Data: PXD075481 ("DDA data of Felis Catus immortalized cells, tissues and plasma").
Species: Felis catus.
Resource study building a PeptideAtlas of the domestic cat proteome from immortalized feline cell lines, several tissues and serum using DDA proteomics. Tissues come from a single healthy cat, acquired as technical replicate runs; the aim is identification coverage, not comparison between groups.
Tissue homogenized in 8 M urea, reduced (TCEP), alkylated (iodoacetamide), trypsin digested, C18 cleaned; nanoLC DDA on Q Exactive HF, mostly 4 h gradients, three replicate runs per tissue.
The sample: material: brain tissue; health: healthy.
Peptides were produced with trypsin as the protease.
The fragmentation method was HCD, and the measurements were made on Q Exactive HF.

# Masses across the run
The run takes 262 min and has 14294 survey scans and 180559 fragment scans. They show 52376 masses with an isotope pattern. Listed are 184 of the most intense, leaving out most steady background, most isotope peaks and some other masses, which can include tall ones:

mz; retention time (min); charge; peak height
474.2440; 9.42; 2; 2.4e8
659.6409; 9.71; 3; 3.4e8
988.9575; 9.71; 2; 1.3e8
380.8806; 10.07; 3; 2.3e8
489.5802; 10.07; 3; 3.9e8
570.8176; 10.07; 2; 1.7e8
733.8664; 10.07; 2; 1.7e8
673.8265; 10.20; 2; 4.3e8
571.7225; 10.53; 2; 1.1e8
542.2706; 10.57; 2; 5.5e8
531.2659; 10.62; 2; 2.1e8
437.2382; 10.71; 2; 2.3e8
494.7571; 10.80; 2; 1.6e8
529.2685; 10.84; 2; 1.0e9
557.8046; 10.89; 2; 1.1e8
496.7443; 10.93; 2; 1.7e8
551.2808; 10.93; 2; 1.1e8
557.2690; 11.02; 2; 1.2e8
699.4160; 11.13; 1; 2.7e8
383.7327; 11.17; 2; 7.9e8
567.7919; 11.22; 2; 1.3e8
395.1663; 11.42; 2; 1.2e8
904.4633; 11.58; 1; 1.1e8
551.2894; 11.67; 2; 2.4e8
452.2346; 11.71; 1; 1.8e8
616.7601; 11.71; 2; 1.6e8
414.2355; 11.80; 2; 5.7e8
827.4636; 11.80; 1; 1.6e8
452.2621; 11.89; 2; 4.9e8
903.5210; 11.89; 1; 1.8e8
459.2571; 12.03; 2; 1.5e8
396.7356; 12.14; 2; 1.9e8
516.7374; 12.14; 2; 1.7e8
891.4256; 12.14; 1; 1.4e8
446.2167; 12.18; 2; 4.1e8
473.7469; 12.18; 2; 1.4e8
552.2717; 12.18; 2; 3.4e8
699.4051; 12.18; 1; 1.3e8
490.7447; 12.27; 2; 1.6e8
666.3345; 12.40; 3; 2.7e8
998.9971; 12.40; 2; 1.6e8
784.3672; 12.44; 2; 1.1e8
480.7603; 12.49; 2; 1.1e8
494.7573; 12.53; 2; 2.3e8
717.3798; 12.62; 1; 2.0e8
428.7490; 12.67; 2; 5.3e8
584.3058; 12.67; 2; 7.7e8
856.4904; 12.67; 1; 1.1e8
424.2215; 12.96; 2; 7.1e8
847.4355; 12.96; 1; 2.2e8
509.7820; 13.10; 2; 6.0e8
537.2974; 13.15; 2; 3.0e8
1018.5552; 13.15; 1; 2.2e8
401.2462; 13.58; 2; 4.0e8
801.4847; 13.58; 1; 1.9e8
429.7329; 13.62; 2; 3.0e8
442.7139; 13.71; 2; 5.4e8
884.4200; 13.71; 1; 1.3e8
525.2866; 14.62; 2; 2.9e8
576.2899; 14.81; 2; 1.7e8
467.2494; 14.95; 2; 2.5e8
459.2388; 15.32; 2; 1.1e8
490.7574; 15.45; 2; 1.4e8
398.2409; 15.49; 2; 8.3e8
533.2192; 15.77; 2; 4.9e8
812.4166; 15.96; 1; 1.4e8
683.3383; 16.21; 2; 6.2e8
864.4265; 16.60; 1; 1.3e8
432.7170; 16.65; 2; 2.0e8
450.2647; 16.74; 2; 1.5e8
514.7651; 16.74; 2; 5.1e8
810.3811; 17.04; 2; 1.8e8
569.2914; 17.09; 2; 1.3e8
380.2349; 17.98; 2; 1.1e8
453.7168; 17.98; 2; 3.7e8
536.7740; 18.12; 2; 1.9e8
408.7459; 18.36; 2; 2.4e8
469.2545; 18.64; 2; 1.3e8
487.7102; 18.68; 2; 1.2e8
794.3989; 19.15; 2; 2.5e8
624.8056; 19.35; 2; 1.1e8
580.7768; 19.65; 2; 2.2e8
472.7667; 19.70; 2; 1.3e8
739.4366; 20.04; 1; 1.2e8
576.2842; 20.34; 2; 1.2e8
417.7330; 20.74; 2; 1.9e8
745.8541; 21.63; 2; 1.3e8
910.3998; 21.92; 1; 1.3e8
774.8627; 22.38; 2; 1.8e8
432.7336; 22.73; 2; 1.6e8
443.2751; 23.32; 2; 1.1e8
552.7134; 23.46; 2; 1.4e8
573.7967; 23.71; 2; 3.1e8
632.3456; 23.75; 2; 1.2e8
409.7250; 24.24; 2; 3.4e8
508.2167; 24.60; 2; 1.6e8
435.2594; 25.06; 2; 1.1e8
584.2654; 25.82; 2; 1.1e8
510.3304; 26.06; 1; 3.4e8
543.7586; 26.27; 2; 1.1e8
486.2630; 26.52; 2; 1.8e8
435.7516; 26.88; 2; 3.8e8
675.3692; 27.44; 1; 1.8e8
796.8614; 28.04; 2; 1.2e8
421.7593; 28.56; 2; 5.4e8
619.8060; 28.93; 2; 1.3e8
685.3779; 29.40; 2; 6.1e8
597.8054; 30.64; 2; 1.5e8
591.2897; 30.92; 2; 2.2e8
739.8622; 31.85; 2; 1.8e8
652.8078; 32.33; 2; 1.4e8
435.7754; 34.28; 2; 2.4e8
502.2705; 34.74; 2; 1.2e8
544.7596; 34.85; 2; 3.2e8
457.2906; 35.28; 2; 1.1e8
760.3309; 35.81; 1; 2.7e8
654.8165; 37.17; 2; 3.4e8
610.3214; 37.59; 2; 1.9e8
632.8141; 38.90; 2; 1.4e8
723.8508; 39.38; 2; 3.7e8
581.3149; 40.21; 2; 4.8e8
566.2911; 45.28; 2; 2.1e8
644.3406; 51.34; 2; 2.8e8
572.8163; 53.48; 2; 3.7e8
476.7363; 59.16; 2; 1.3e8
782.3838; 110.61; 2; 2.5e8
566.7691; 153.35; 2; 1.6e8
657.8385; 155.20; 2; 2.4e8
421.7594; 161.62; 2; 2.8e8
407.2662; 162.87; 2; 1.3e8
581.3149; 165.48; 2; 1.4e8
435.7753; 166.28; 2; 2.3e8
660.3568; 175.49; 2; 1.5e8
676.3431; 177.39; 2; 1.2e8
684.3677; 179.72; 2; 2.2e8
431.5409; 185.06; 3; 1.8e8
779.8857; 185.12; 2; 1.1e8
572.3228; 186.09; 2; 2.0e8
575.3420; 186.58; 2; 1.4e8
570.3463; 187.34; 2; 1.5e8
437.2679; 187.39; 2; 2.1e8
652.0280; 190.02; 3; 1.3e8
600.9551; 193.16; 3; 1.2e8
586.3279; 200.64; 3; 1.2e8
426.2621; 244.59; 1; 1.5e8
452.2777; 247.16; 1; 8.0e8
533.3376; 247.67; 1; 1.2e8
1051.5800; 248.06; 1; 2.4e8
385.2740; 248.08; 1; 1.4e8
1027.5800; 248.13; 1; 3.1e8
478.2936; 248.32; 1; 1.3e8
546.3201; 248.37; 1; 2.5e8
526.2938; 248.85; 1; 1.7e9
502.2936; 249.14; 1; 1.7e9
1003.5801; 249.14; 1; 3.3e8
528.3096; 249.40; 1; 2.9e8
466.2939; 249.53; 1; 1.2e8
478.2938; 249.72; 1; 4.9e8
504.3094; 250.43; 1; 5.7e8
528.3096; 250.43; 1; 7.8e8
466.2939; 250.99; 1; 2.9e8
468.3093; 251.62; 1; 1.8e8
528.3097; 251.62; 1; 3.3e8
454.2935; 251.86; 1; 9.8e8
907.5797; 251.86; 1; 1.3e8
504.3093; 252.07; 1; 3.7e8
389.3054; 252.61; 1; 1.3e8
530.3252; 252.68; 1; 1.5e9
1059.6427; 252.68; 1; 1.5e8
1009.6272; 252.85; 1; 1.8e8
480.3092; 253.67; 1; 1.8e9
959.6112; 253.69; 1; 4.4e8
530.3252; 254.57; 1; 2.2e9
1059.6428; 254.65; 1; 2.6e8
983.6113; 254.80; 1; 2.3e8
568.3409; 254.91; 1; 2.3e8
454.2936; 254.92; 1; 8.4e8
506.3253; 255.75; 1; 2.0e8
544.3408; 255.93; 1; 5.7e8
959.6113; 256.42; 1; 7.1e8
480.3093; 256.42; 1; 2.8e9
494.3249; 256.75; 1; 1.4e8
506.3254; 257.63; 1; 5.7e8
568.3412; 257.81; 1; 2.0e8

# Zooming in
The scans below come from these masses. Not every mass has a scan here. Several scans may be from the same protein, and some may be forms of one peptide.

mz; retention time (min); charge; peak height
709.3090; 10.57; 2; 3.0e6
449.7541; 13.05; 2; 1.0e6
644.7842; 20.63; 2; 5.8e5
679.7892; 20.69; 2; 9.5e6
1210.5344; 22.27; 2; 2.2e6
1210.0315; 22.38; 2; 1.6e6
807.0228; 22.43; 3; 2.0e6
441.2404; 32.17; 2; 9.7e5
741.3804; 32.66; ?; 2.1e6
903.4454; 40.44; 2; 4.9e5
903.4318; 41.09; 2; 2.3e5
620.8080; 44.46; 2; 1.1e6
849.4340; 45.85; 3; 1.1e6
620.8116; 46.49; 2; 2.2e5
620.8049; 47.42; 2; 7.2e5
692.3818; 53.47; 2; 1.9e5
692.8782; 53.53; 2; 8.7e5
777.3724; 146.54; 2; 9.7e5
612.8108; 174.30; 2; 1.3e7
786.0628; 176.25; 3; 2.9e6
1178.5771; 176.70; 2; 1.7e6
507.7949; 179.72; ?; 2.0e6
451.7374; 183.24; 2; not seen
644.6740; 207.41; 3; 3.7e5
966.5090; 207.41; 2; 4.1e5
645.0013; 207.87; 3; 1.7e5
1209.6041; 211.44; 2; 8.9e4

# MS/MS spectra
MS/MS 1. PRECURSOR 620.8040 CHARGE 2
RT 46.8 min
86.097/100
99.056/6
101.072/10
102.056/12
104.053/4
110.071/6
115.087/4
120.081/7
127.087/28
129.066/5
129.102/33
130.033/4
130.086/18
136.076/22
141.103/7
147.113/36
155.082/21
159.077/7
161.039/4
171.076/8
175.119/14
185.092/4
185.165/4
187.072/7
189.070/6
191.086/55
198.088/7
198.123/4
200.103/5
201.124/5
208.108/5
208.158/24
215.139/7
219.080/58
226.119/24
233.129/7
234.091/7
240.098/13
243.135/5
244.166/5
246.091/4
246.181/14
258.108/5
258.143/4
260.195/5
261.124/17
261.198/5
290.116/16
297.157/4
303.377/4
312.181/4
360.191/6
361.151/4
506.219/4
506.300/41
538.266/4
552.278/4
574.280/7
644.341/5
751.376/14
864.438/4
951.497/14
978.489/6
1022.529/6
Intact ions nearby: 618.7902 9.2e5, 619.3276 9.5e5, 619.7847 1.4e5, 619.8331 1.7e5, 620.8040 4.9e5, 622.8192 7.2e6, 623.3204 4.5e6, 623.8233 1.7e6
Peak annotations:
y1 +K 147.113
y2 +V 246.181
y4 +PY 506.300
y6 +MN 751.376
y8 +SI 951.497
y9 +A 1022.529
b2 +M[+15.9949]A 219.080
b3 +A 290.116
y1-H2O 129.102
y1-NH3 130.086
b2-CH4SO 155.082
b3-CH4SO 226.119
a2 191.086
int. AS 159.077
int. SI 201.124
int. PY-CO 233.129
int. MN 246.091
int. PY 261.124
int. PYV 360.191
Imm-L/I 86.097
Imm-M 104.053
Imm-Y 136.076
Best candidate: M[+15.9949]AASIMNPYVK - 99%
From: ATP synthase peripheral stalk subunit OSCP, mitochondrial (ATP5PO, A0ABI7YNG7)

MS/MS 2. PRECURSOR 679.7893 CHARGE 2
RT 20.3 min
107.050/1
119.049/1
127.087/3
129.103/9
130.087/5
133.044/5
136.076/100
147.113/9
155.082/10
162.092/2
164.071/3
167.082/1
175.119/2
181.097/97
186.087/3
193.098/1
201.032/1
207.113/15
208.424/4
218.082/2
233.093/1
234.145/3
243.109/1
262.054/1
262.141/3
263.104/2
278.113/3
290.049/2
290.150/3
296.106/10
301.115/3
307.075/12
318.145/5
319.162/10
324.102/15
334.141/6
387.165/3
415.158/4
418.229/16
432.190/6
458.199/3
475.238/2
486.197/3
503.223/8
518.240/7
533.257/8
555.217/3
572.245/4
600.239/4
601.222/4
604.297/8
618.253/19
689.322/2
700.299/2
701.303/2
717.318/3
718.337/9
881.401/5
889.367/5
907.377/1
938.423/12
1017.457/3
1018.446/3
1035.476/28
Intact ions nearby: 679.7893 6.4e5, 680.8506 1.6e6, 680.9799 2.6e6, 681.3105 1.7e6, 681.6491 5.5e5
Peak annotations:
y1 +K 147.113
y2 +D 262.141
y3 +G 319.162
y4 +V 418.229
y5 +D 533.257
y6 +A 604.297
y7 +N 718.337
y8 +Y 881.401
y9 +G 938.423
y10 +P 1035.476
y10++ 518.240
b2 +YC[+57.0215] 324.102
y1-H2O 129.103
y1-NH3 130.087
y10-H2O 1017.457
y10-NH3 1018.446
a2 296.106
int. PG-CO 127.087
int. PG 155.082
int. NA 186.087
int. YN 278.113
int. NAD 301.115
int. PGY 318.145
int. PGYN 432.190
int. PGYNA 503.223
int. PGYNAD 618.253
Imm-C(cam) 133.044
Imm-Y 136.076
Best candidate: YC[+57.0215]PGYNADVGDK - 99%
From: NADH dehydrogenase [ubiquinone] 1 alpha subcomplex subunit 10, mitochondrial (NDUFA10, A0ABI7X5N5)

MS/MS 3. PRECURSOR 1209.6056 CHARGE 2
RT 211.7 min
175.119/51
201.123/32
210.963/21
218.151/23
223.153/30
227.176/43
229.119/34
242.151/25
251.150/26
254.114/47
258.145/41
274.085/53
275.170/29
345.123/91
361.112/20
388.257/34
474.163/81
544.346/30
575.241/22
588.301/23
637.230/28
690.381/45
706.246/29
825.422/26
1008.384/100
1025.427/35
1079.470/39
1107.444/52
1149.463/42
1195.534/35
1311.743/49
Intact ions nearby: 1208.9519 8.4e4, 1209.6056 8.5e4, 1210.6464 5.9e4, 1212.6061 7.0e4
Peak annotations:
y2 +QK 275.170
y3 +L 388.257
y5 +GV 544.346
y12 1311.743
b2 +[+42.0106]-AC[+57.0215] 274.085
b3 +A 345.123
b4 +E 474.163
b5 +Y 637.230
b8 +SFH 1008.384
b9 +V 1107.444
y2-NH3 258.145
b6-H2O 706.246
int. SL 201.123
int. LQ 242.151
Best candidate: [+42.0106]-AC[+57.0215]AEYSFHVPSLEELVGVLQK - 90%
From: Chromosome 11 open reading frame 54 (CD1H11orf54, A0ABI7XGP8)

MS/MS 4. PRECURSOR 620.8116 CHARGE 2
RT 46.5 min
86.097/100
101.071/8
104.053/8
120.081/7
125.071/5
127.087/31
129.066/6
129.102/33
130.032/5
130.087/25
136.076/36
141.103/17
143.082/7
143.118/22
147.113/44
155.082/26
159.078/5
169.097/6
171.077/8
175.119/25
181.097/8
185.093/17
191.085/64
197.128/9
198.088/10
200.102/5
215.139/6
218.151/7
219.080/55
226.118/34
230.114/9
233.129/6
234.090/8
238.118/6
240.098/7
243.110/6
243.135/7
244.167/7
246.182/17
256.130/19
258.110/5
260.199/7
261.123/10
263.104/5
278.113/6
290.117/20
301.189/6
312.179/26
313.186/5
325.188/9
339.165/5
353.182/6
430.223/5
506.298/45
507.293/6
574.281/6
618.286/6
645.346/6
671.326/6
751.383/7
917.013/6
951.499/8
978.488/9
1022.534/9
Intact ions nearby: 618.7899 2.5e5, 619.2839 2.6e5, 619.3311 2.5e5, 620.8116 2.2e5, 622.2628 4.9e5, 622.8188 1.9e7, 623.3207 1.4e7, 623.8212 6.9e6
The same precursor as scan 1 and at about the same time. Shared peaks include scan 1's b2, b3, y1, y2, y4, y6, y8 and y9.
Peak annotations:
y1 +K 147.113
y2 +V 246.182
y4 +PY 506.298
y6 +MN 751.383
y8 +SI 951.499
y9 +A 1022.534
b2 +M[+15.9949]A 219.080
b3 +A 290.117
y1-H2O 129.102
y1-NH3 130.087
b2-CH4SO 155.082
b3-CH4SO 226.118
a2 191.085
int. AA 143.082
int. AS 159.078
int. AAS 230.114
int. PY-CO 233.129
int. PY 261.123
Imm-L/I 86.097
Imm-M 104.053
Imm-Y 136.076
Best candidate: M[+15.9949]AASIMNPYVK - 99%
From: ATP synthase peripheral stalk subunit OSCP, mitochondrial (ATP5PO, A0ABI7YNG7)

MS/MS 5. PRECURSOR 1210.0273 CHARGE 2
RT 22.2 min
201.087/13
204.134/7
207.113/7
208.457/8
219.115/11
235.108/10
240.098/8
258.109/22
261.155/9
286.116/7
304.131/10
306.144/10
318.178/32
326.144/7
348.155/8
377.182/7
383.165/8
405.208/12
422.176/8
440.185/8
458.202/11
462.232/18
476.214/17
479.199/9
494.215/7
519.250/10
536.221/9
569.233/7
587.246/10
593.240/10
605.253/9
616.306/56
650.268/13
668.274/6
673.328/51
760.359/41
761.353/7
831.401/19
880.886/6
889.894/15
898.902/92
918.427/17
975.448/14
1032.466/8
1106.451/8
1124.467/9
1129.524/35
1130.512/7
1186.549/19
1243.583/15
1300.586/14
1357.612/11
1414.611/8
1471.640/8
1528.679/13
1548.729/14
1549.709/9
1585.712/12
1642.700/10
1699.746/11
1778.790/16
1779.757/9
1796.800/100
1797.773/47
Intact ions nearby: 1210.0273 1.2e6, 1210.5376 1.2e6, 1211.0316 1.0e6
Peak annotations:
y2 +GK 204.134
y3 +G 261.155
y4 +G 318.178
y5 +S 405.208
y6 +G 462.232
y7 +G 519.250
y8 +P 616.306
y9 +G 673.328
y10 +S 760.359
y11 +A 831.401
y12 +S 918.427
y13 +G 975.448
y14 +G 1032.466
y15 +P 1129.524
y16 +G 1186.549
y17 +G 1243.583
y18 +G 1300.586
y19 +G 1357.612
y20 +G 1414.611
y21 +G 1471.640
y22 +G 1528.679
y23 +G 1585.712
y24 +G 1642.700
y25 +G 1699.746
y26 +P 1796.800
y26++ 898.902
y26-H2O 1778.790
y26-NH3 1779.757
y26-H2O++ 889.894
b3-H2O 258.109
b5-H2O 476.214
b6-H2O 605.253
int. AE 201.087
int. SF-CO 207.113
int. FA 219.115
int. SF 235.108
int. SFA 306.144
int. PGGGG 326.144
int. FAE 348.155
int. PGGGGG 383.165
Best candidate: TSSFAEPGGGGGGGGGGPGGSASGPGGSGGGK - 99%
From: [tau protein] kinase (GSK3A, A0ABI7ZR49)

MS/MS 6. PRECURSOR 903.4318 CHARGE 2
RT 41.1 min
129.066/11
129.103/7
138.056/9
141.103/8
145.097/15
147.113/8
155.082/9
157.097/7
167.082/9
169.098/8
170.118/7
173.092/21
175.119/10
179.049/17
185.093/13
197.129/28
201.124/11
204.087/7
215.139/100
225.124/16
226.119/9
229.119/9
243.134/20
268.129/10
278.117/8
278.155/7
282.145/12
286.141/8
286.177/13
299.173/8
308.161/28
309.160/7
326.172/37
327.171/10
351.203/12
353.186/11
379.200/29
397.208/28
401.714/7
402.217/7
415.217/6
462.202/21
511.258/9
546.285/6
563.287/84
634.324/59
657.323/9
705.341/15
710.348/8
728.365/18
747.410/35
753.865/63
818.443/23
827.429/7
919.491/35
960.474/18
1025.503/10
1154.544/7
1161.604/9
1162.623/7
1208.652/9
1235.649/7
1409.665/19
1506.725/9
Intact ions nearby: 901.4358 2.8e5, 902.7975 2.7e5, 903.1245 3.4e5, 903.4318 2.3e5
Peak annotations:
y1 +R 175.119
y9 1025.503
y10 +E 1154.544
y13 +PSA 1409.665
y13++ 705.341
y14 +P 1506.725
y14++ 753.865
b2 +EV 229.119
b4 +AP 397.208
b3-H2O 282.145
b4-H2O 379.200
b6-H2O 563.287
b7-H2O 634.324
a2 201.124
Best candidate: EVAPPSAENANSSTLYR - 90%
From: non-specific serine/threonine protein kinase (PAK3, A0ABI7XC03)

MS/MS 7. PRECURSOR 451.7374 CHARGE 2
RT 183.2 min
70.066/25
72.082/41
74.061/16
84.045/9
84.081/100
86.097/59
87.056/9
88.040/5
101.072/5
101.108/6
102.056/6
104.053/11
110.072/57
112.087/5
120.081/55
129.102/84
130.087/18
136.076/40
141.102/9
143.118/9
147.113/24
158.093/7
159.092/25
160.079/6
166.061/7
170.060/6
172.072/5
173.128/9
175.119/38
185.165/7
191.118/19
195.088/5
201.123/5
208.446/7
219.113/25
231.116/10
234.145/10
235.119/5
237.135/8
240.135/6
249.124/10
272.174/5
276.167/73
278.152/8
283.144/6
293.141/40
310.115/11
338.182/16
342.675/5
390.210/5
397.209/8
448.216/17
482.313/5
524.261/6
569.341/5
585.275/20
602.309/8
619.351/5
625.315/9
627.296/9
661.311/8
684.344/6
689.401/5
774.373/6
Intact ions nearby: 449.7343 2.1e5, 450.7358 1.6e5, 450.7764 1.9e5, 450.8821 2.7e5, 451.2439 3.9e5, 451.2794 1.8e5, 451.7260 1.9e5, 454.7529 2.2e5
Peak annotations:
y1 +K 147.113
y2 +S 234.145
y3 +Y 397.209
y5 +TE 627.296
y6 +F 774.373
b2 +KF 276.167
y1-H2O 129.102
y1-NH3 130.087
a1 101.108
Imm-T 74.061
Imm-E-H2O 84.045
Imm-K-NH3 84.081
Imm-E 102.056
Imm-F 120.081
Imm-Y 136.076
Best candidate: KFTEYSK - 95%
From: NADH dehydrogenase [ubiquinone] 1 alpha subcomplex subunit 10, mitochondrial (NDUFA10, A0ABI7X5N5)

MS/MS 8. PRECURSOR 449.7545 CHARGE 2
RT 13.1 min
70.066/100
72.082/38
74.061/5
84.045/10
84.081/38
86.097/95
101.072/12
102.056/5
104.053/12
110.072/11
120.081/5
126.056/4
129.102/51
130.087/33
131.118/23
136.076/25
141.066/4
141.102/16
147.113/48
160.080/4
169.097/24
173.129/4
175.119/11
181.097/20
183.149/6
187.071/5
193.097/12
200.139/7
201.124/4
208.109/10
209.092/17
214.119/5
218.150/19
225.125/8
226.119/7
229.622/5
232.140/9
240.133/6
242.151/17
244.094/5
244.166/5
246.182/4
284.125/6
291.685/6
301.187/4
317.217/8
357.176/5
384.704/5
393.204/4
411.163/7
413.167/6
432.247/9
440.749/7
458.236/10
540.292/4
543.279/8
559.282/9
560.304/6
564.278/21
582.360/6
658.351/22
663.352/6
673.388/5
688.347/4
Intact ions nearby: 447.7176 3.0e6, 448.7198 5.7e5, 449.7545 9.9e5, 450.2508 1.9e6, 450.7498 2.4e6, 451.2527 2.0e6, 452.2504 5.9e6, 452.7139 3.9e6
Peak annotations:
y1 +K 147.113
y2 +A 218.150
y3 +V 317.217
y4 +D 432.247
y5 +Q 560.304
y6 +L 673.388
b2 +QP 226.119
y1-H2O 129.102
y1-NH3 130.087
y2-H2O 200.139
y2-NH3 201.124
y5-NH3 543.279
b2-H2O 208.109
b2-NH3 209.092
b5-H2O 564.278
b6-H2O 663.352
a1 101.072
p-H2O++ 440.749
int. LQ 242.151
int. QD 244.094
int. LQD 357.176
Imm-P 70.066
Imm-V 72.082
Imm-Q-NH3 84.045
Imm-K-NH3 84.081
Imm-L/I 86.097
Best candidate: QPLQDVAK - 99%
From: Regulator of G protein signaling 6 (RGS6, A0ABI7Y724)

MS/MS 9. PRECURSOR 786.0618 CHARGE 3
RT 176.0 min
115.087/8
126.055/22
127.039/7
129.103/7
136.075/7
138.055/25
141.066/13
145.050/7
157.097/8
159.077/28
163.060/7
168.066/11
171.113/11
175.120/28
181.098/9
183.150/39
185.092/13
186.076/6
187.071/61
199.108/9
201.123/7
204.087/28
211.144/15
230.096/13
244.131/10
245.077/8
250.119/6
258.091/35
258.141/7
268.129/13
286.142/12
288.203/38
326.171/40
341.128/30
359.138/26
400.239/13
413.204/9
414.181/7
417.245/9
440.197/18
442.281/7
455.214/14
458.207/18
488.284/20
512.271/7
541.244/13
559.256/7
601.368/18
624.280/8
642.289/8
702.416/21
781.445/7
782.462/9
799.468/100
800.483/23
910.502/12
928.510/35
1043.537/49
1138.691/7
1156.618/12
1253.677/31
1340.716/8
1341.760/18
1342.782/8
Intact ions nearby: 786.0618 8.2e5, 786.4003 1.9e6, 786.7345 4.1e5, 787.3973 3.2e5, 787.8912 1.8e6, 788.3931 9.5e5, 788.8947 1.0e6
Peak annotations:
y1 +R 175.120
y2 +L 288.203
y3 +E 417.245
y4 +A 488.284
y5 +L 601.368
y6 +T 702.416
y7 +P 799.468
y7++ 400.239
y8 +E 928.510
y9 +D 1043.537
y10 +L 1156.618
y11 +P 1253.677
y12 +S 1340.716
b2 +GE 187.071
b3 +V 286.142
y8-H2O 910.502
b3-H2O 268.129
a2 159.077
int. SP-CO 157.097
int. PT-CO 171.113
int. PT-H2O 181.098
int. PL-CO 183.150
int. SP 185.092
int. PT 199.108
int. TV 201.123
int. PL 211.144
int. PC[+57.0215]-CO 230.096
int. DE 245.077
int. PC[+57.0215] 258.091
int. EVP 326.171
int. PC[+57.0215]T-H2O 341.128
int. PC[+57.0215]T 359.138
int. SPLD 413.204
int. PLDE 455.214
int. VPC[+57.0215]T 458.207
int. PTLAE 512.271
int. PC[+57.0215]TVT 559.256
Best candidate: GEVPC[+57.0215]TVTTASPLDEPTLAELR - 98%
From: ATP synthase peripheral stalk subunit OSCP, mitochondrial (ATP5PO, A0ABI7YNG7)

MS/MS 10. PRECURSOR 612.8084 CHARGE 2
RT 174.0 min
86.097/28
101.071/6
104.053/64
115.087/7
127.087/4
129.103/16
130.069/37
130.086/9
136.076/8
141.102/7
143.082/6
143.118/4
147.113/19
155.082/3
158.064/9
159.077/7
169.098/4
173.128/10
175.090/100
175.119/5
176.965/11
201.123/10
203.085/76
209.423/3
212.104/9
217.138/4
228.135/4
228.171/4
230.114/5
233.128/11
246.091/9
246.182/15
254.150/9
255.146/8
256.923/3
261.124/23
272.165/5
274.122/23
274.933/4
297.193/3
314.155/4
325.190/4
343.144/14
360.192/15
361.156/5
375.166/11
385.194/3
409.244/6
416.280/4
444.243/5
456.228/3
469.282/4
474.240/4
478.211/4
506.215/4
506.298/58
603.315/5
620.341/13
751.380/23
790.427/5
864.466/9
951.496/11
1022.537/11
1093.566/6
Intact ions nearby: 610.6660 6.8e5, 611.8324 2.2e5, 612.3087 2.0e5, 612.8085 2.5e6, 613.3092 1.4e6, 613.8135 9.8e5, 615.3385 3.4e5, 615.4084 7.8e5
Against scan 1, the neutral mass is about 15.99 Da lighter. Recurring here: scan 1's y1, y2, y4, y6, y8 and y9. Moved by the same mass: that scan's b2 to 203.085, b3 to 274.122.
Peak annotations:
y1 +K 147.113
y2 +V 246.182
y3 +Y 409.244
y4 +P 506.298
y5 +N 620.341
y6 +M 751.380
y7 +I 864.466
y8 +S 951.496
y9 +A 1022.537
y10 +A 1093.566
b2 +MA 203.085
b3 +A 274.122
b4 +S 361.156
b5 +I 474.240
y1-H2O 129.103
y1-NH3 130.086
y2-H2O 228.171
y5-NH3 603.315
b4-H2O 343.144
b5-H2O 456.228
a2 175.090
int. AA-CO 115.087
int. AA 143.082
int. AS 159.077
int. SI-CO 173.128
int. SI 201.123
int. NP 212.104
int. AAS 230.114
int. PY-CO 233.128
int. MN 246.091
int. PY 261.124
int. PYV 360.192
int. NPY 375.166
Imm-L/I 86.097
Imm-M 104.053
Imm-Y 136.076
Best candidate: MAASIMNPYVK - 99%
From: ATP synthase peripheral stalk subunit OSCP, mitochondrial (ATP5PO, A0ABI7YNG7)

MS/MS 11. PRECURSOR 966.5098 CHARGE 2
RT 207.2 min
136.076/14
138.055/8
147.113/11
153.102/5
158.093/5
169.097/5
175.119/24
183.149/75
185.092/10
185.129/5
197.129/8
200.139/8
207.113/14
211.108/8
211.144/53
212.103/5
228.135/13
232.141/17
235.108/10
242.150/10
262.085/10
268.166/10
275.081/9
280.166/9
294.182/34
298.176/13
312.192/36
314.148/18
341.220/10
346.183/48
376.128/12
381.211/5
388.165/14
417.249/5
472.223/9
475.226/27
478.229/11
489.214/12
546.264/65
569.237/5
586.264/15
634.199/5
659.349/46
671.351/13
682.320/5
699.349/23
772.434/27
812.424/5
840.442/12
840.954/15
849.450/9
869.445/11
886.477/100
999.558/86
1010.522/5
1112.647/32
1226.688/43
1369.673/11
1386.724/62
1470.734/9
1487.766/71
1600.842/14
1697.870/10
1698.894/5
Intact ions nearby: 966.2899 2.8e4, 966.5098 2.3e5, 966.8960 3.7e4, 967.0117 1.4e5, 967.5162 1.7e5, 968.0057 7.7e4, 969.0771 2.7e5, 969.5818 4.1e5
Peak annotations:
y1 +R 175.119
y2 +G 232.141
y3 +N 346.183
y4 +E 475.226
y5 +A 546.264
y6 +L 659.349
y7 +L 772.434
y8 +N 886.477
y9 +I 999.558
y10 +L 1112.647
y11 +N 1226.688
y13 +TC[+57.0215] 1487.766
y14 +L 1600.842
y15++ +P 849.450
b2 +FS 235.108
y1-NH3 158.093
y8-NH3 869.445
y13-NH3 1470.734
y15-H2O++ 840.442
b3-H2O 314.148
a2 207.113
int. PL-CO 183.149
int. SP 185.092
int. LA 185.129
int. NL-CO 200.139
int. PL 211.144
int. NL 228.135
int. TC[+57.0215] 262.085
int. C[+57.0215]N 275.081
int. SPL-H2O 280.166
int. PLT-H2O 294.182
int. SPL 298.176
int. PLT 312.192
int. NLI 341.220
int. TC[+57.0215]N 376.128
int. C[+57.0215]NL 388.165
int. PLTC[+57.0215] 472.223
int. LTC[+57.0215]N 489.214
int. PLTC[+57.0215]N 586.264
int. PLTC[+57.0215]NL 699.349
Best candidate: FSPLTC[+57.0215]NLINLLAENGR - 99%
From: ATP synthase peripheral stalk subunit OSCP, mitochondrial (ATP5PO, A0ABI7YNG7)

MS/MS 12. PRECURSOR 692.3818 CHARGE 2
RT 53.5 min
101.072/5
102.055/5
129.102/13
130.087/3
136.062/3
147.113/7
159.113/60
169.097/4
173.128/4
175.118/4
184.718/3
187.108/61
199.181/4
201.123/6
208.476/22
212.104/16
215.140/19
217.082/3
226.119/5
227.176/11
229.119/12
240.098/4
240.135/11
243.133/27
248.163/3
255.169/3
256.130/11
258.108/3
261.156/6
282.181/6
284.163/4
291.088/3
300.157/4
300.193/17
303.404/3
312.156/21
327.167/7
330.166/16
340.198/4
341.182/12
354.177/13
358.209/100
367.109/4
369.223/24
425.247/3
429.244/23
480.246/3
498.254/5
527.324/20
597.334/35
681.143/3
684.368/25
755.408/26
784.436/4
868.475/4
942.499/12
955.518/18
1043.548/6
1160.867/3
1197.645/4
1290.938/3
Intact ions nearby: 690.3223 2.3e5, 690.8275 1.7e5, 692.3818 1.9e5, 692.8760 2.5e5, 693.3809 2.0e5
Peak annotations:
y1 +K 147.113
y2 +N 261.156
y3 +P 358.209
y4 +A 429.244
y6 +PA 597.334
y7 +S 684.368
y8 +A 755.408
y9 +I 868.475
y12 +LES 1197.645
b2 +SV 187.108
b3 +L 300.193
b10 955.518
y1-H2O 129.102
y1-NH3 130.087
y3-H2O 340.198
y3-NH3 341.182
b2-H2O 169.097
b3-H2O 282.181
b5-H2O 498.254
a2 159.113
int. SI-CO 173.128
int. SI 201.123
int. PN 212.104
int. LE-CO 215.140
int. ES 217.082
int. PAA 240.135
int. LE 243.133
int. ASP 256.130
int. LES-H2O 312.156
int. ASPA 327.167
int. LES 330.166
int. AAPN 354.177
Imm-E 102.055
Best candidate: SVLESIASPAAPNK - 99%
From: non-specific serine/threonine protein kinase (PAK3, A0ABI7XC03)

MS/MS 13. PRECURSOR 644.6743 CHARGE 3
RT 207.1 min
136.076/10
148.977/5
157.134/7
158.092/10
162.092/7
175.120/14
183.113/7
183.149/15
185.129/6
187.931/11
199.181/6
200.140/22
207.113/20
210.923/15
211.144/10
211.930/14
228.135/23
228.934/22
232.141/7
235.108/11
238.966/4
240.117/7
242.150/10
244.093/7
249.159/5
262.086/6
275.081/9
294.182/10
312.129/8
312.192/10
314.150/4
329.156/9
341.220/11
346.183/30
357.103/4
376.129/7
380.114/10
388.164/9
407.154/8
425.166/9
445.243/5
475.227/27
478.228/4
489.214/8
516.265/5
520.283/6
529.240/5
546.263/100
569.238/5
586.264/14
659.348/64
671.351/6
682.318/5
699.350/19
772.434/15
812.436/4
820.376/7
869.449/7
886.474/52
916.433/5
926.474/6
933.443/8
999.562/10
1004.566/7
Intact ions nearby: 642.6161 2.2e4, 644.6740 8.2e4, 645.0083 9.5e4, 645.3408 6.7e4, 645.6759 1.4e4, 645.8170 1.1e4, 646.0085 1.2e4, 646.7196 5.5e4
Same neutral mass as scan 11, in a different charge state and at about the same time. Shared peaks include that scan's y2, y3, y4, y5, y6, y7, y8 and y9.
Peak annotations:
y1 +R 175.120
y2 +G 232.141
y3 +N 346.183
y4 +E 475.227
y5 +A 546.263
y6 +L 659.348
y7 +L 772.434
y8 +N 886.474
y9 +I 999.562
b2 +FS 235.108
b4 +PL 445.243
b7 +TC[+57.0215]N 820.376
b8 +L 933.443
y1-NH3 158.092
y3-NH3 329.156
y5-NH3 529.240
y8-NH3 869.449
b3-H2O 314.150
b8-NH3 916.433
a2 207.113
int. LA-CO 157.134
int. PL-CO 183.149
int. LA 185.129
int. NL-CO 200.140
int. PL 211.144
int. NL 228.135
int. EN 244.093
int. TC[+57.0215] 262.086
int. C[+57.0215]N 275.081
int. PLT-H2O 294.182
int. PLT 312.192
int. NLI 341.220
int. TC[+57.0215]N 376.129
int. C[+57.0215]NL 388.164
int. LTC[+57.0215]N 489.214
int. PLTC[+57.0215]N 586.264
int. PLTC[+57.0215]NL 699.350
Best candidate: FSPLTC[+57.0215]NLINLLAENGR - 99%
From: ATP synthase peripheral stalk subunit OSCP, mitochondrial (ATP5PO, A0ABI7YNG7)

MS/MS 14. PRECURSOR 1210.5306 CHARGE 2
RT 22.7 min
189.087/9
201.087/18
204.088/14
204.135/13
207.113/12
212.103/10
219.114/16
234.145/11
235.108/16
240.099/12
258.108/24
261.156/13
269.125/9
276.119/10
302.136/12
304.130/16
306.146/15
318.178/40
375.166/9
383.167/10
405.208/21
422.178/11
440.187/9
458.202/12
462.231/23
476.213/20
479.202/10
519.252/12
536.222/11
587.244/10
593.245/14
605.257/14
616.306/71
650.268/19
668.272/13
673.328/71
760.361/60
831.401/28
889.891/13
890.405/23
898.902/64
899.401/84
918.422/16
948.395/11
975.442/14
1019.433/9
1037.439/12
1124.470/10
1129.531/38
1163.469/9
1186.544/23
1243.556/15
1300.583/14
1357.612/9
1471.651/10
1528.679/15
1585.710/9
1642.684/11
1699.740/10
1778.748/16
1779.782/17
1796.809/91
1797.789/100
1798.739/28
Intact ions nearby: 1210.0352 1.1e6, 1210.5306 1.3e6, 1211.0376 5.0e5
Peak annotations:
y2 +GK 204.135
y3 +G 261.156
y4 +G 318.178
y5 +S 405.208
y6 +G 462.231
y7 +G 519.252
y8 +P 616.306
y9 +G 673.328
y10 +S 760.361
y11 +A 831.401
y12 +S 918.422
y13 +G 975.442
y15 +PG 1129.531
y16 +G 1186.544
y17 +G 1243.556
y18 +G 1300.583
y19 +G 1357.612
y21 +GG 1471.651
y22 +G 1528.679
y23 +G 1585.710
y25 +GG 1699.740
y26 +P 1796.809
y26++ 898.902
b2 +TS 189.087
b3 +S 276.119
b11 948.395
y26-NH3 1779.782
y26-H2O++ 889.891
b3-H2O 258.108
b5-H2O 476.213
b6-H2O 605.257
int. AE 201.087
int. SF-CO 207.113
int. PGG 212.103
int. FA 219.114
int. SF 235.108
int. PGGG 269.125
int. SFA 306.146
int. PGGGGG 383.167
y26++ isotope 899.401
Best candidate: TSSFAEPGGGGGGGGGGPGGSASGPGGSGGGK as its M+1 isotope - 99%
From: [tau protein] kinase (GSK3A, A0ABI7ZR49)

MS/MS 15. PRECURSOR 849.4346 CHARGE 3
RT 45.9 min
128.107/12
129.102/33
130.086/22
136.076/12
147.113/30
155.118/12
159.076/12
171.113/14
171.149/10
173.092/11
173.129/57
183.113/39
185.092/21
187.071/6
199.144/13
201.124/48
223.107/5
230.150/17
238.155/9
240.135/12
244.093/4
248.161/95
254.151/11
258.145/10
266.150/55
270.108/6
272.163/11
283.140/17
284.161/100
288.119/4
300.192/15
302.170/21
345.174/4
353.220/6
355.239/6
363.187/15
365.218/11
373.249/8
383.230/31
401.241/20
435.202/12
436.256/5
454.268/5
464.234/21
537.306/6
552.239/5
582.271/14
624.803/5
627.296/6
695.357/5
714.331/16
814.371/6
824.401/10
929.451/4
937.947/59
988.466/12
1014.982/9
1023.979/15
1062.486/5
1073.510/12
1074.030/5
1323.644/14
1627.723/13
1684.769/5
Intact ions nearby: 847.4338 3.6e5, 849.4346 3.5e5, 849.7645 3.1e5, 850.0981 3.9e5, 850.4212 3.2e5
Peak annotations:
y1 +K 147.113
y2 +T 248.161
y3 +D 363.187
y4 +T 464.234
y5 +Y 627.296
y6 +S 714.331
y11 1323.644
y17++ 937.947
y18++ +T 988.466
y19++ +A 1023.979
y20++ +V 1073.510
b2 +VT 201.124
b3 +T 302.170
b4 +V 401.241
y1-H2O 129.102
y1-NH3 130.086
y2-H2O 230.150
y3-H2O 345.174
y3-H2O++ 173.092
y19-H2O++ 1014.982
b2-H2O 183.113
b3-H2O 284.161
b4-H2O 383.230
a2 173.129
int. VA 171.113
int. VV-CO 171.149
int. VV 199.144
int. GPD 270.108
int. PGQ 283.140
int. TVV 300.192
int. PGQGPD 552.239
Imm-Y 136.076
Best candidate: VTTVVATPGQGPDRPQEVSYTDTK - 99%
From: a variant or close relative of [tau protein] kinase (GSK3A, A0ABI7ZR49)

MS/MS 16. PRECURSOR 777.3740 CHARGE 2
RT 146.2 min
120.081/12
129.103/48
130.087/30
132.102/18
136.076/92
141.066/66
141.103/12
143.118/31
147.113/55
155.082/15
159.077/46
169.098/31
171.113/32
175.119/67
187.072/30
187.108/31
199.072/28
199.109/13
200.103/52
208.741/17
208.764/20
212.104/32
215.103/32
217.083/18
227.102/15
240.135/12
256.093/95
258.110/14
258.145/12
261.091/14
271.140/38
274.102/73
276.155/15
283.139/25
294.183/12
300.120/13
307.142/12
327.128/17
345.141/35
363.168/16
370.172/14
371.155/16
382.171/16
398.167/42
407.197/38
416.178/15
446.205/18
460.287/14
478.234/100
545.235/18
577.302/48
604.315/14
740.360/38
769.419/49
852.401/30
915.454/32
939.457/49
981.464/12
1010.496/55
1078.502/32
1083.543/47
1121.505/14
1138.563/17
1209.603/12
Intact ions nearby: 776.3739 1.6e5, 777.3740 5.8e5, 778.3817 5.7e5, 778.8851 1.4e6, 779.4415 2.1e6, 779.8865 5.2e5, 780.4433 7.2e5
Peak annotations:
y1 +K 147.113
y2 +E 276.155
y3 +M 407.197
y4 +A 478.234
y5 +V 577.302
y6 +Y 740.360
y8 +AQ 939.457
y9 +A 1010.496
y10 +Q 1138.563
y11 +A 1209.603
b2 +GT 159.077
b3 +D 274.102
b4 +A 345.141
b5 +A 416.178
y1-H2O 129.103
y1-NH3 130.087
y2-H2O 258.145
b2-H2O 141.066
b3-H2O 256.093
b4-H2O 327.128
b5-H2O 398.167
int. VA-CO 143.118
int. VA 171.113
int. DA 187.072
int. TD-H2O 199.072
int. AQ 200.103
int. TD 217.083
int. DAA 258.110
int. ME 261.091
int. AAQ 271.140
int. AQY 363.168
Imm-Y 136.076
Best candidate: GTDAAQAAQYVAMEK - 99%
From: Actin interacting protein 3-like C-terminal domain-containing protein (KIAA1217, A0ABI7XN02)

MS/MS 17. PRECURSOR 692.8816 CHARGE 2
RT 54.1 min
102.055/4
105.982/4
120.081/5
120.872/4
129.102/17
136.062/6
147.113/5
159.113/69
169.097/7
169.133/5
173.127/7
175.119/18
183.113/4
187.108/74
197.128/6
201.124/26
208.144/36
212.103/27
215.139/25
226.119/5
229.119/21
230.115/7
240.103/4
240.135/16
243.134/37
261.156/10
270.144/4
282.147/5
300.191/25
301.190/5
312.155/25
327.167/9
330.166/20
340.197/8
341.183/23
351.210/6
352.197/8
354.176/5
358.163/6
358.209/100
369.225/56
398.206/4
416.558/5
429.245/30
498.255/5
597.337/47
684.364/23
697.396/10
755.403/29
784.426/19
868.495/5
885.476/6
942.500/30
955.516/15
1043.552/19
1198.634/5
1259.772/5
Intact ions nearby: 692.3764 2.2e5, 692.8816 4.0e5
Peak annotations:
y1 +K 147.113
y2 +N 261.156
y3 +P 358.209
y4 +A 429.245
y6 +PA 597.337
y7 +S 684.364
y8 +A 755.403
y9 +I 868.495
b2 +SV 187.108
b3 +L 300.191
b10 955.516
y1-H2O 129.102
y3-H2O 340.197
y3-NH3 341.183
b2-H2O 169.097
b5-H2O 498.255
a2 159.113
int. SI-CO 173.127
int. SI-H2O 183.113
int. SI 201.124
int. PN 212.103
int. LE-CO 215.139
int. PAA 240.135
int. LE 243.134
int. LES-H2O 312.155
int. ASPA 327.167
int. LES 330.166
int. AAPN 354.176
Imm-E 102.055
Best candidate: SVLESIASPAAPNK as its M+1 isotope - 99%
From: non-specific serine/threonine protein kinase (PAK3, A0ABI7XC03)

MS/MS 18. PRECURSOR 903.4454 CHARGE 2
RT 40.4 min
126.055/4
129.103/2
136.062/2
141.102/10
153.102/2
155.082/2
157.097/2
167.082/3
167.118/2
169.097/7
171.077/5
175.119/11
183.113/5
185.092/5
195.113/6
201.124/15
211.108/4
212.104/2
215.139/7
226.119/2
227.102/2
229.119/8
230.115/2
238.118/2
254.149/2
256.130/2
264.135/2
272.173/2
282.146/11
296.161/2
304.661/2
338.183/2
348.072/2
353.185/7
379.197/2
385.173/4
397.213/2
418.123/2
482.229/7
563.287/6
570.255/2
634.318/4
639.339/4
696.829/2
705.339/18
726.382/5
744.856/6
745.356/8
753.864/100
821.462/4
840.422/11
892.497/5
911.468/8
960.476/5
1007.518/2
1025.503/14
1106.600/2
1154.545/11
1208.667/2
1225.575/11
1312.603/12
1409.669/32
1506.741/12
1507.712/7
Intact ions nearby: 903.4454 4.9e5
Same precursor as scan 6. Shared peaks include that scan's b4, y1, y9, y10, y13, y13++, y14 and y14++.
Peak annotations:
y1 +R 175.119
y2 +Y 338.183
y5 +STL 639.339
y6 +S 726.382
y7 +N 840.422
y8 +A 911.468
y9 +N 1025.503
y10 +E 1154.545
y11 +A 1225.575
y12 +S 1312.603
y13 +P 1409.669
y13++ 705.339
y14 +P 1506.741
y14++ 753.864
b2 +EV 229.119
b4 +AP 397.213
y13-NH3++ 696.829
y14-H2O++ 744.856
y14-NH3++ 745.356
b2-H2O 211.108
b3-H2O 282.146
b4-H2O 379.197
b6-H2O 563.287
b7-H2O 634.318
a2 201.124
int. AP-CO 141.102
int. PS-CO 157.097
int. PS-H2O 167.082
int. PP-CO 167.118
int. AP 169.097
int. PS 185.092
int. PP 195.113
int. TL 215.139
int. PSA-H2O 238.118
int. PSA 256.130
int. APPS 353.185
int. PSAE 385.173
int. PPSAE 482.229
int. PSAENA 570.255
Best candidate: EVAPPSAENANSSTLYR - 99%
From: non-specific serine/threonine protein kinase (PAK3, A0ABI7XC03)

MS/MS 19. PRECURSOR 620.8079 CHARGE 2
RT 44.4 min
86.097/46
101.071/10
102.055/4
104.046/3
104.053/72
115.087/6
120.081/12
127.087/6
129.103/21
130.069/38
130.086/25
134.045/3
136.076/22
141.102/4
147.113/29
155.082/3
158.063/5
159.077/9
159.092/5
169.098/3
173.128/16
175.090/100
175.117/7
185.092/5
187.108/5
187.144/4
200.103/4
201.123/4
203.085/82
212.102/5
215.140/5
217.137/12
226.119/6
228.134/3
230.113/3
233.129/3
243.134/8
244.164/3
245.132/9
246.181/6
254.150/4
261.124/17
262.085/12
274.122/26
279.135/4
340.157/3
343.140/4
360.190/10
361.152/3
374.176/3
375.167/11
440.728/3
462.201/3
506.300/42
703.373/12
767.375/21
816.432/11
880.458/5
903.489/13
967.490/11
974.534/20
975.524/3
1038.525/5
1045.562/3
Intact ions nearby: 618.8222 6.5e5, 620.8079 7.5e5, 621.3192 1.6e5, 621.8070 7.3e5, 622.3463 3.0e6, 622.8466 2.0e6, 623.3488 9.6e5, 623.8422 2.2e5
Same precursor as scan 4, but 2 min earlier. A modification may sit on another residue here, which would move the fragments between the two sites. Recurring here: scan 4's y1, y2 and y4.
Peak annotations:
y1 +K 147.113
y2 +V 246.181
y4 +PY 506.300
y6 +M[+15.9949]N 767.375
y7 +I 880.458
y7++ 440.728
y8 +S 967.490
y9 +A 1038.525
b2 +MA 203.085
b3 +A 274.122
b4 +S 361.152
y1-H2O 129.103
y1-NH3 130.086
y6-CH4SO 703.373
y8-CH4SO 903.489
y9-CH4SO 974.534
y10-CH4SO 1045.562
b4-H2O 343.140
a2 175.090
int. AS 159.077
int. SI-CO 173.128
int. SI 201.123
int. NP 212.102
int. AAS 230.113
int. IM[+15.9949] 261.124
int. M[+15.9949]N 262.085
int. PYV 360.190
int. IM[+15.9949]N 375.167
int. SIM[+15.9949]N 462.201
Imm-L/I 86.097
Imm-M 104.053
Imm-Y 136.076
Best candidate: MAASIM[+15.9949]NPYVK - 99%
From: ATP synthase peripheral stalk subunit OSCP, mitochondrial (ATP5PO, A0ABI7YNG7)

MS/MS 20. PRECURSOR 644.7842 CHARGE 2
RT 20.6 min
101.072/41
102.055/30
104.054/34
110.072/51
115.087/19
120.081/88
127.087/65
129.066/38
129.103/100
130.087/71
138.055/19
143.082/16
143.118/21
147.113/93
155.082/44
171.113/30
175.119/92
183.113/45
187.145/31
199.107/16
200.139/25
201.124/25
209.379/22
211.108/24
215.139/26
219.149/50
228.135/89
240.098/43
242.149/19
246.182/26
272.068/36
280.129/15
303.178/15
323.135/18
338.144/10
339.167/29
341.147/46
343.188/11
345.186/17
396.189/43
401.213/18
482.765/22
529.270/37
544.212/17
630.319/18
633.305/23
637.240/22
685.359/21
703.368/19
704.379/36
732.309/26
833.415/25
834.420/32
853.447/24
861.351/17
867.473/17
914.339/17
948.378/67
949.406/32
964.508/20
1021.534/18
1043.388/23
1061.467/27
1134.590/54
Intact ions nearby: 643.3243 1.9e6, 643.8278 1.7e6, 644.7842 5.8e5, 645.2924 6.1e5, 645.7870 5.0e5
Peak annotations:
y1 +K 147.113
y2 +V 246.182
b2 +[-17.0265]-QC[+57.0215] 272.068
b5 +VEH 637.240
b7 +YN 914.339
b8 +E 1043.388
y1-H2O 129.103
y1-NH3 130.087
Imm-Q 101.072
Imm-E 102.055
Imm-H 110.072
Best candidate: [-17.0265]-QC[+57.0215]VEHYNEVK - 99%
From: NADH dehydrogenase [ubiquinone] 1 alpha subcomplex subunit 10, mitochondrial (NDUFA10, A0ABI7X5N5)

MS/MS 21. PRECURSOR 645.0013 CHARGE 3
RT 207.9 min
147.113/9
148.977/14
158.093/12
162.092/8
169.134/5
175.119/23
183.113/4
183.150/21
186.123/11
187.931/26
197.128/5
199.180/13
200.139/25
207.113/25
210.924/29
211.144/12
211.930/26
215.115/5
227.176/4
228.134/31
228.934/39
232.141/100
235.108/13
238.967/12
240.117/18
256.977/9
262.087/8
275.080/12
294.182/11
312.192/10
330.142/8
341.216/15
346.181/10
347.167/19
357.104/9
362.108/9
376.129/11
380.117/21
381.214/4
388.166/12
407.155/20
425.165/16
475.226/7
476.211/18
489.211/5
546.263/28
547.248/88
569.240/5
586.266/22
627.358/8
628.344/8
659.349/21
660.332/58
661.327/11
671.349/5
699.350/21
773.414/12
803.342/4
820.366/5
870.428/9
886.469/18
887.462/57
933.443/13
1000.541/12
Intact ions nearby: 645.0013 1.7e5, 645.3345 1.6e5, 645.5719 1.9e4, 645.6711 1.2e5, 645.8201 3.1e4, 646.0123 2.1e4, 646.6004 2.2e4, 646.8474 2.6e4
Compared with scan 11, the neutral mass is about 0.98 Da heavier. The peaks in common include scan 11's b2, y1 and y2. Shifted by that mass: scan 11's y3 to 347.167, y4 to 476.211, y5 to 547.248, y6 to 660.332, y7 to 773.414.
Peak annotations:
y1 +R 175.119
y2 +G 232.141
y3 +N[+0.9840] 347.167
y4 +E 476.211
y5 +A 547.248
y6 +L 660.332
y7 +L 773.414
y8 +N 887.462
y9 +I 1000.541
b2 +FS 235.108
b7 820.366
b8 +L 933.443
y1-NH3 158.093
y2-NH3 215.115
y3-NH3 330.142
y8-NH3 870.428
b7-NH3 803.342
a2 207.113
int. PL-CO 183.150
int. LI-CO 199.180
int. NL-CO 200.139
int. PL 211.144
int. LI 227.176
int. NL 228.134
int. TC[+57.0215] 262.087
int. C[+57.0215]N 275.080
int. PLT-H2O 294.182
int. PLT 312.192
int. NLI 341.216
int. TC[+57.0215]N 376.129
int. C[+57.0215]NL 388.166
int. LTC[+57.0215]N 489.211
int. PLTC[+57.0215]N 586.266
int. PLTC[+57.0215]NL 699.350
Best candidate: FSPLTC[+57.0215]NLINLLAEN[+0.9840]GR - 99%
From: ATP synthase peripheral stalk subunit OSCP, mitochondrial (ATP5PO, A0ABI7YNG7)

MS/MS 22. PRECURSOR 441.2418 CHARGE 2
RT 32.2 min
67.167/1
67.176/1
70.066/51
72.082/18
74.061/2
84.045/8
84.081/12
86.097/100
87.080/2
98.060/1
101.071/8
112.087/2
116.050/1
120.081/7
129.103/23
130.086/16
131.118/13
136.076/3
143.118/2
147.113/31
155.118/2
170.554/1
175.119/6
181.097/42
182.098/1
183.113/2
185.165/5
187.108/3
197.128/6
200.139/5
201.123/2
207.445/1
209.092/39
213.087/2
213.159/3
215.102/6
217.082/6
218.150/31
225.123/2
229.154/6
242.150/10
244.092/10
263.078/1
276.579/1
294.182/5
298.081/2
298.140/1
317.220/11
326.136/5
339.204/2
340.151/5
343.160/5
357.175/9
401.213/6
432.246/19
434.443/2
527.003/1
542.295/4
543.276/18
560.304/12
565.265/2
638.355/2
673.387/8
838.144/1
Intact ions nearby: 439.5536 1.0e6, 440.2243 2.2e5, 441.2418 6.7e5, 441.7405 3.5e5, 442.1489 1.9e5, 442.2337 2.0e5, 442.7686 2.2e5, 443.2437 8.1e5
Relative to scan 8, the neutral mass is about 17.03 Da lighter. Recurring here: that scan's y1, y2, y3, y4, y5 and y6. Shifted by that mass: that scan's b2 to 209.092.
Peak annotations:
y1 +K 147.113
y2 +A 218.150
y3 +V 317.220
y4 +D 432.246
y5 +Q 560.304
y6 +L 673.387
b2 +[-17.0265]-QP 209.092
b5 +LQD 565.265
y1-H2O 129.103
y1-NH3 130.086
y2-H2O 200.139
y2-NH3 201.123
y5-H2O 542.295
y5-NH3 543.276
a1 84.045
a2 181.097
a3 294.182
int. DV-CO 187.108
int. DV 215.102
int. LQ 242.150
int. QD 244.092
int. PLQ 339.204
int. QDV 343.160
int. LQD 357.175
Imm-P 70.066
Imm-V 72.082
Imm-K-NH3 84.081
Imm-L/I 86.097
Imm-Q 101.071
a2 isotope 182.098
Best candidate: [-17.0265]-QPLQDVAK - 99%
From: Regulator of G protein signaling 6 (RGS6, A0ABI7Y724)

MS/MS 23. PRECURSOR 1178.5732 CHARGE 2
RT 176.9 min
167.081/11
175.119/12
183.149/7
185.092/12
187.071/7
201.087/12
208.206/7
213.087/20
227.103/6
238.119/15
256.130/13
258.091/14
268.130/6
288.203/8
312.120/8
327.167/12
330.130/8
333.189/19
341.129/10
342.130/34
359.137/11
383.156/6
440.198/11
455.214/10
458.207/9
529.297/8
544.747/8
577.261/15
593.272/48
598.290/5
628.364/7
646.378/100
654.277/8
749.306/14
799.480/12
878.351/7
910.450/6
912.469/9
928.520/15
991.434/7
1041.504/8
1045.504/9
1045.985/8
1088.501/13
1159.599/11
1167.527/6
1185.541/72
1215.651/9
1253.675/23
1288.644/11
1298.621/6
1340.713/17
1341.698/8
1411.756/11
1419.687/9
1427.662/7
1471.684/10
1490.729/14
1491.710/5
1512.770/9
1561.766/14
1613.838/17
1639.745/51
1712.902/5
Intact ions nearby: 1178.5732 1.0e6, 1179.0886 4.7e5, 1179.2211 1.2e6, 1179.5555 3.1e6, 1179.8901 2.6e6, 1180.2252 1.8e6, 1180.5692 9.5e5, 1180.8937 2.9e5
Same neutral mass as scan 9, in a different charge state. The peaks in common include that scan's b2, y1, y2, y7, y8, y11 and y12.
Peak annotations:
y1 +R 175.119
y2 +L 288.203
y7 799.480
y8 +E 928.520
y11 +PLD 1253.675
y12 +S 1340.713
y13 +A 1411.756
y14 +T 1512.770
y15 +T 1613.838
y16 +V 1712.902
b2 +GE 187.071
b3-H2O 268.130
Best candidate: GEVPC[+57.0215]TVTTASPLDEPTLAELR - 90%
From: ATP synthase peripheral stalk subunit OSCP, mitochondrial (ATP5PO, A0ABI7YNG7)

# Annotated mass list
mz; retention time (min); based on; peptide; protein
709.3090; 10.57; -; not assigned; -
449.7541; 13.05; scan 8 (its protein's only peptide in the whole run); QPLQDVAK; RGS6 (rests on one peptide)
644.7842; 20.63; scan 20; [-17.0265]-QC[+57.0215]VEHYNEVK; NDUFA10
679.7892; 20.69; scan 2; YC[+57.0215]PGYNADVGDK; NDUFA10
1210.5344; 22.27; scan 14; TSSFAEPGGGGGGGGGGPGGSASGPGGSGGGK as its M+1 isotope; GSK3A
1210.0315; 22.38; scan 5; TSSFAEPGGGGGGGGGGPGGSASGPGGSGGGK; GSK3A
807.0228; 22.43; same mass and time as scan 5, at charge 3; TSSFAEPGGGGGGGGGGPGGSASGPGGSGGGK; GSK3A
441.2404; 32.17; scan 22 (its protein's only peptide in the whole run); [-17.0265]-QPLQDVAK; RGS6 (rests on one peptide)
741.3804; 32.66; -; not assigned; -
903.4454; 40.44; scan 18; EVAPPSAENANSSTLYR; PAK3
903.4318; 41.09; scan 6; EVAPPSAENANSSTLYR; PAK3
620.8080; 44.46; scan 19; MAASIM[+15.9949]NPYVK; ATP5PO
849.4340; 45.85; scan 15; VTTVVATPGQGPDRPQEVSYTDTK; a variant or close relative of GSK3A
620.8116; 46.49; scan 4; M[+15.9949]AASIMNPYVK; ATP5PO
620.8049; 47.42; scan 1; M[+15.9949]AASIMNPYVK; ATP5PO
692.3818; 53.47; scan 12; SVLESIASPAAPNK; PAK3
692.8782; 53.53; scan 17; SVLESIASPAAPNK as its M+1 isotope; PAK3
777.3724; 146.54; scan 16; GTDAAQAAQYVAMEK; Actin interacting protein 3-like C-terminal domain-containing protein (A0ABI7XN02)
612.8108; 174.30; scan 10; MAASIMNPYVK; ATP5PO
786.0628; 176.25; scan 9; GEVPC[+57.0215]TVTTASPLDEPTLAELR; ATP5PO
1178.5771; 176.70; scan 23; GEVPC[+57.0215]TVTTASPLDEPTLAELR; ATP5PO
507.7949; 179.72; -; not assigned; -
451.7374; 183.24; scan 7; KFTEYSK; NDUFA10
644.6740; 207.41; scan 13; FSPLTC[+57.0215]NLINLLAENGR; ATP5PO
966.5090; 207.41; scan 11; FSPLTC[+57.0215]NLINLLAENGR; ATP5PO
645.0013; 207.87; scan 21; FSPLTC[+57.0215]NLINLLAEN[+0.9840]GR; ATP5PO
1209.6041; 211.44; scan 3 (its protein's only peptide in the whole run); [+42.0106]-AC[+57.0215]AEYSFHVPSLEELVGVLQK; CD1H11orf54 (rests on one peptide)

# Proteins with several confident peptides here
- Scans 1, 4, 9, 10, 11, 13, 19, 21 and 23: 3 peptides of ATP synthase peripheral stalk subunit OSCP, mitochondrial (ATP5PO, A0ABI7YNG7). These scans cover residues 74-84, 101-117 and 137-158 of its 214 residues.
- Scans 2, 7 and 20: 3 peptides of NADH dehydrogenase [ubiquinone] 1 alpha subcomplex subunit 10, mitochondrial (NDUFA10, A0ABI7X5N5). These scans cover residues 52-58, 182-191 and 439-450 of its 455 residues.
- Scans 5, 14 and 15: 2 peptides of [tau protein] kinase (GSK3A, A0ABI7ZR49) or of its close relatives.
- Scans 6, 12, 17 and 18: 2 peptides of non-specific serine/threonine protein kinase (PAK3, A0ABI7XC03). These scans cover residues 241-271 of its 589 residues.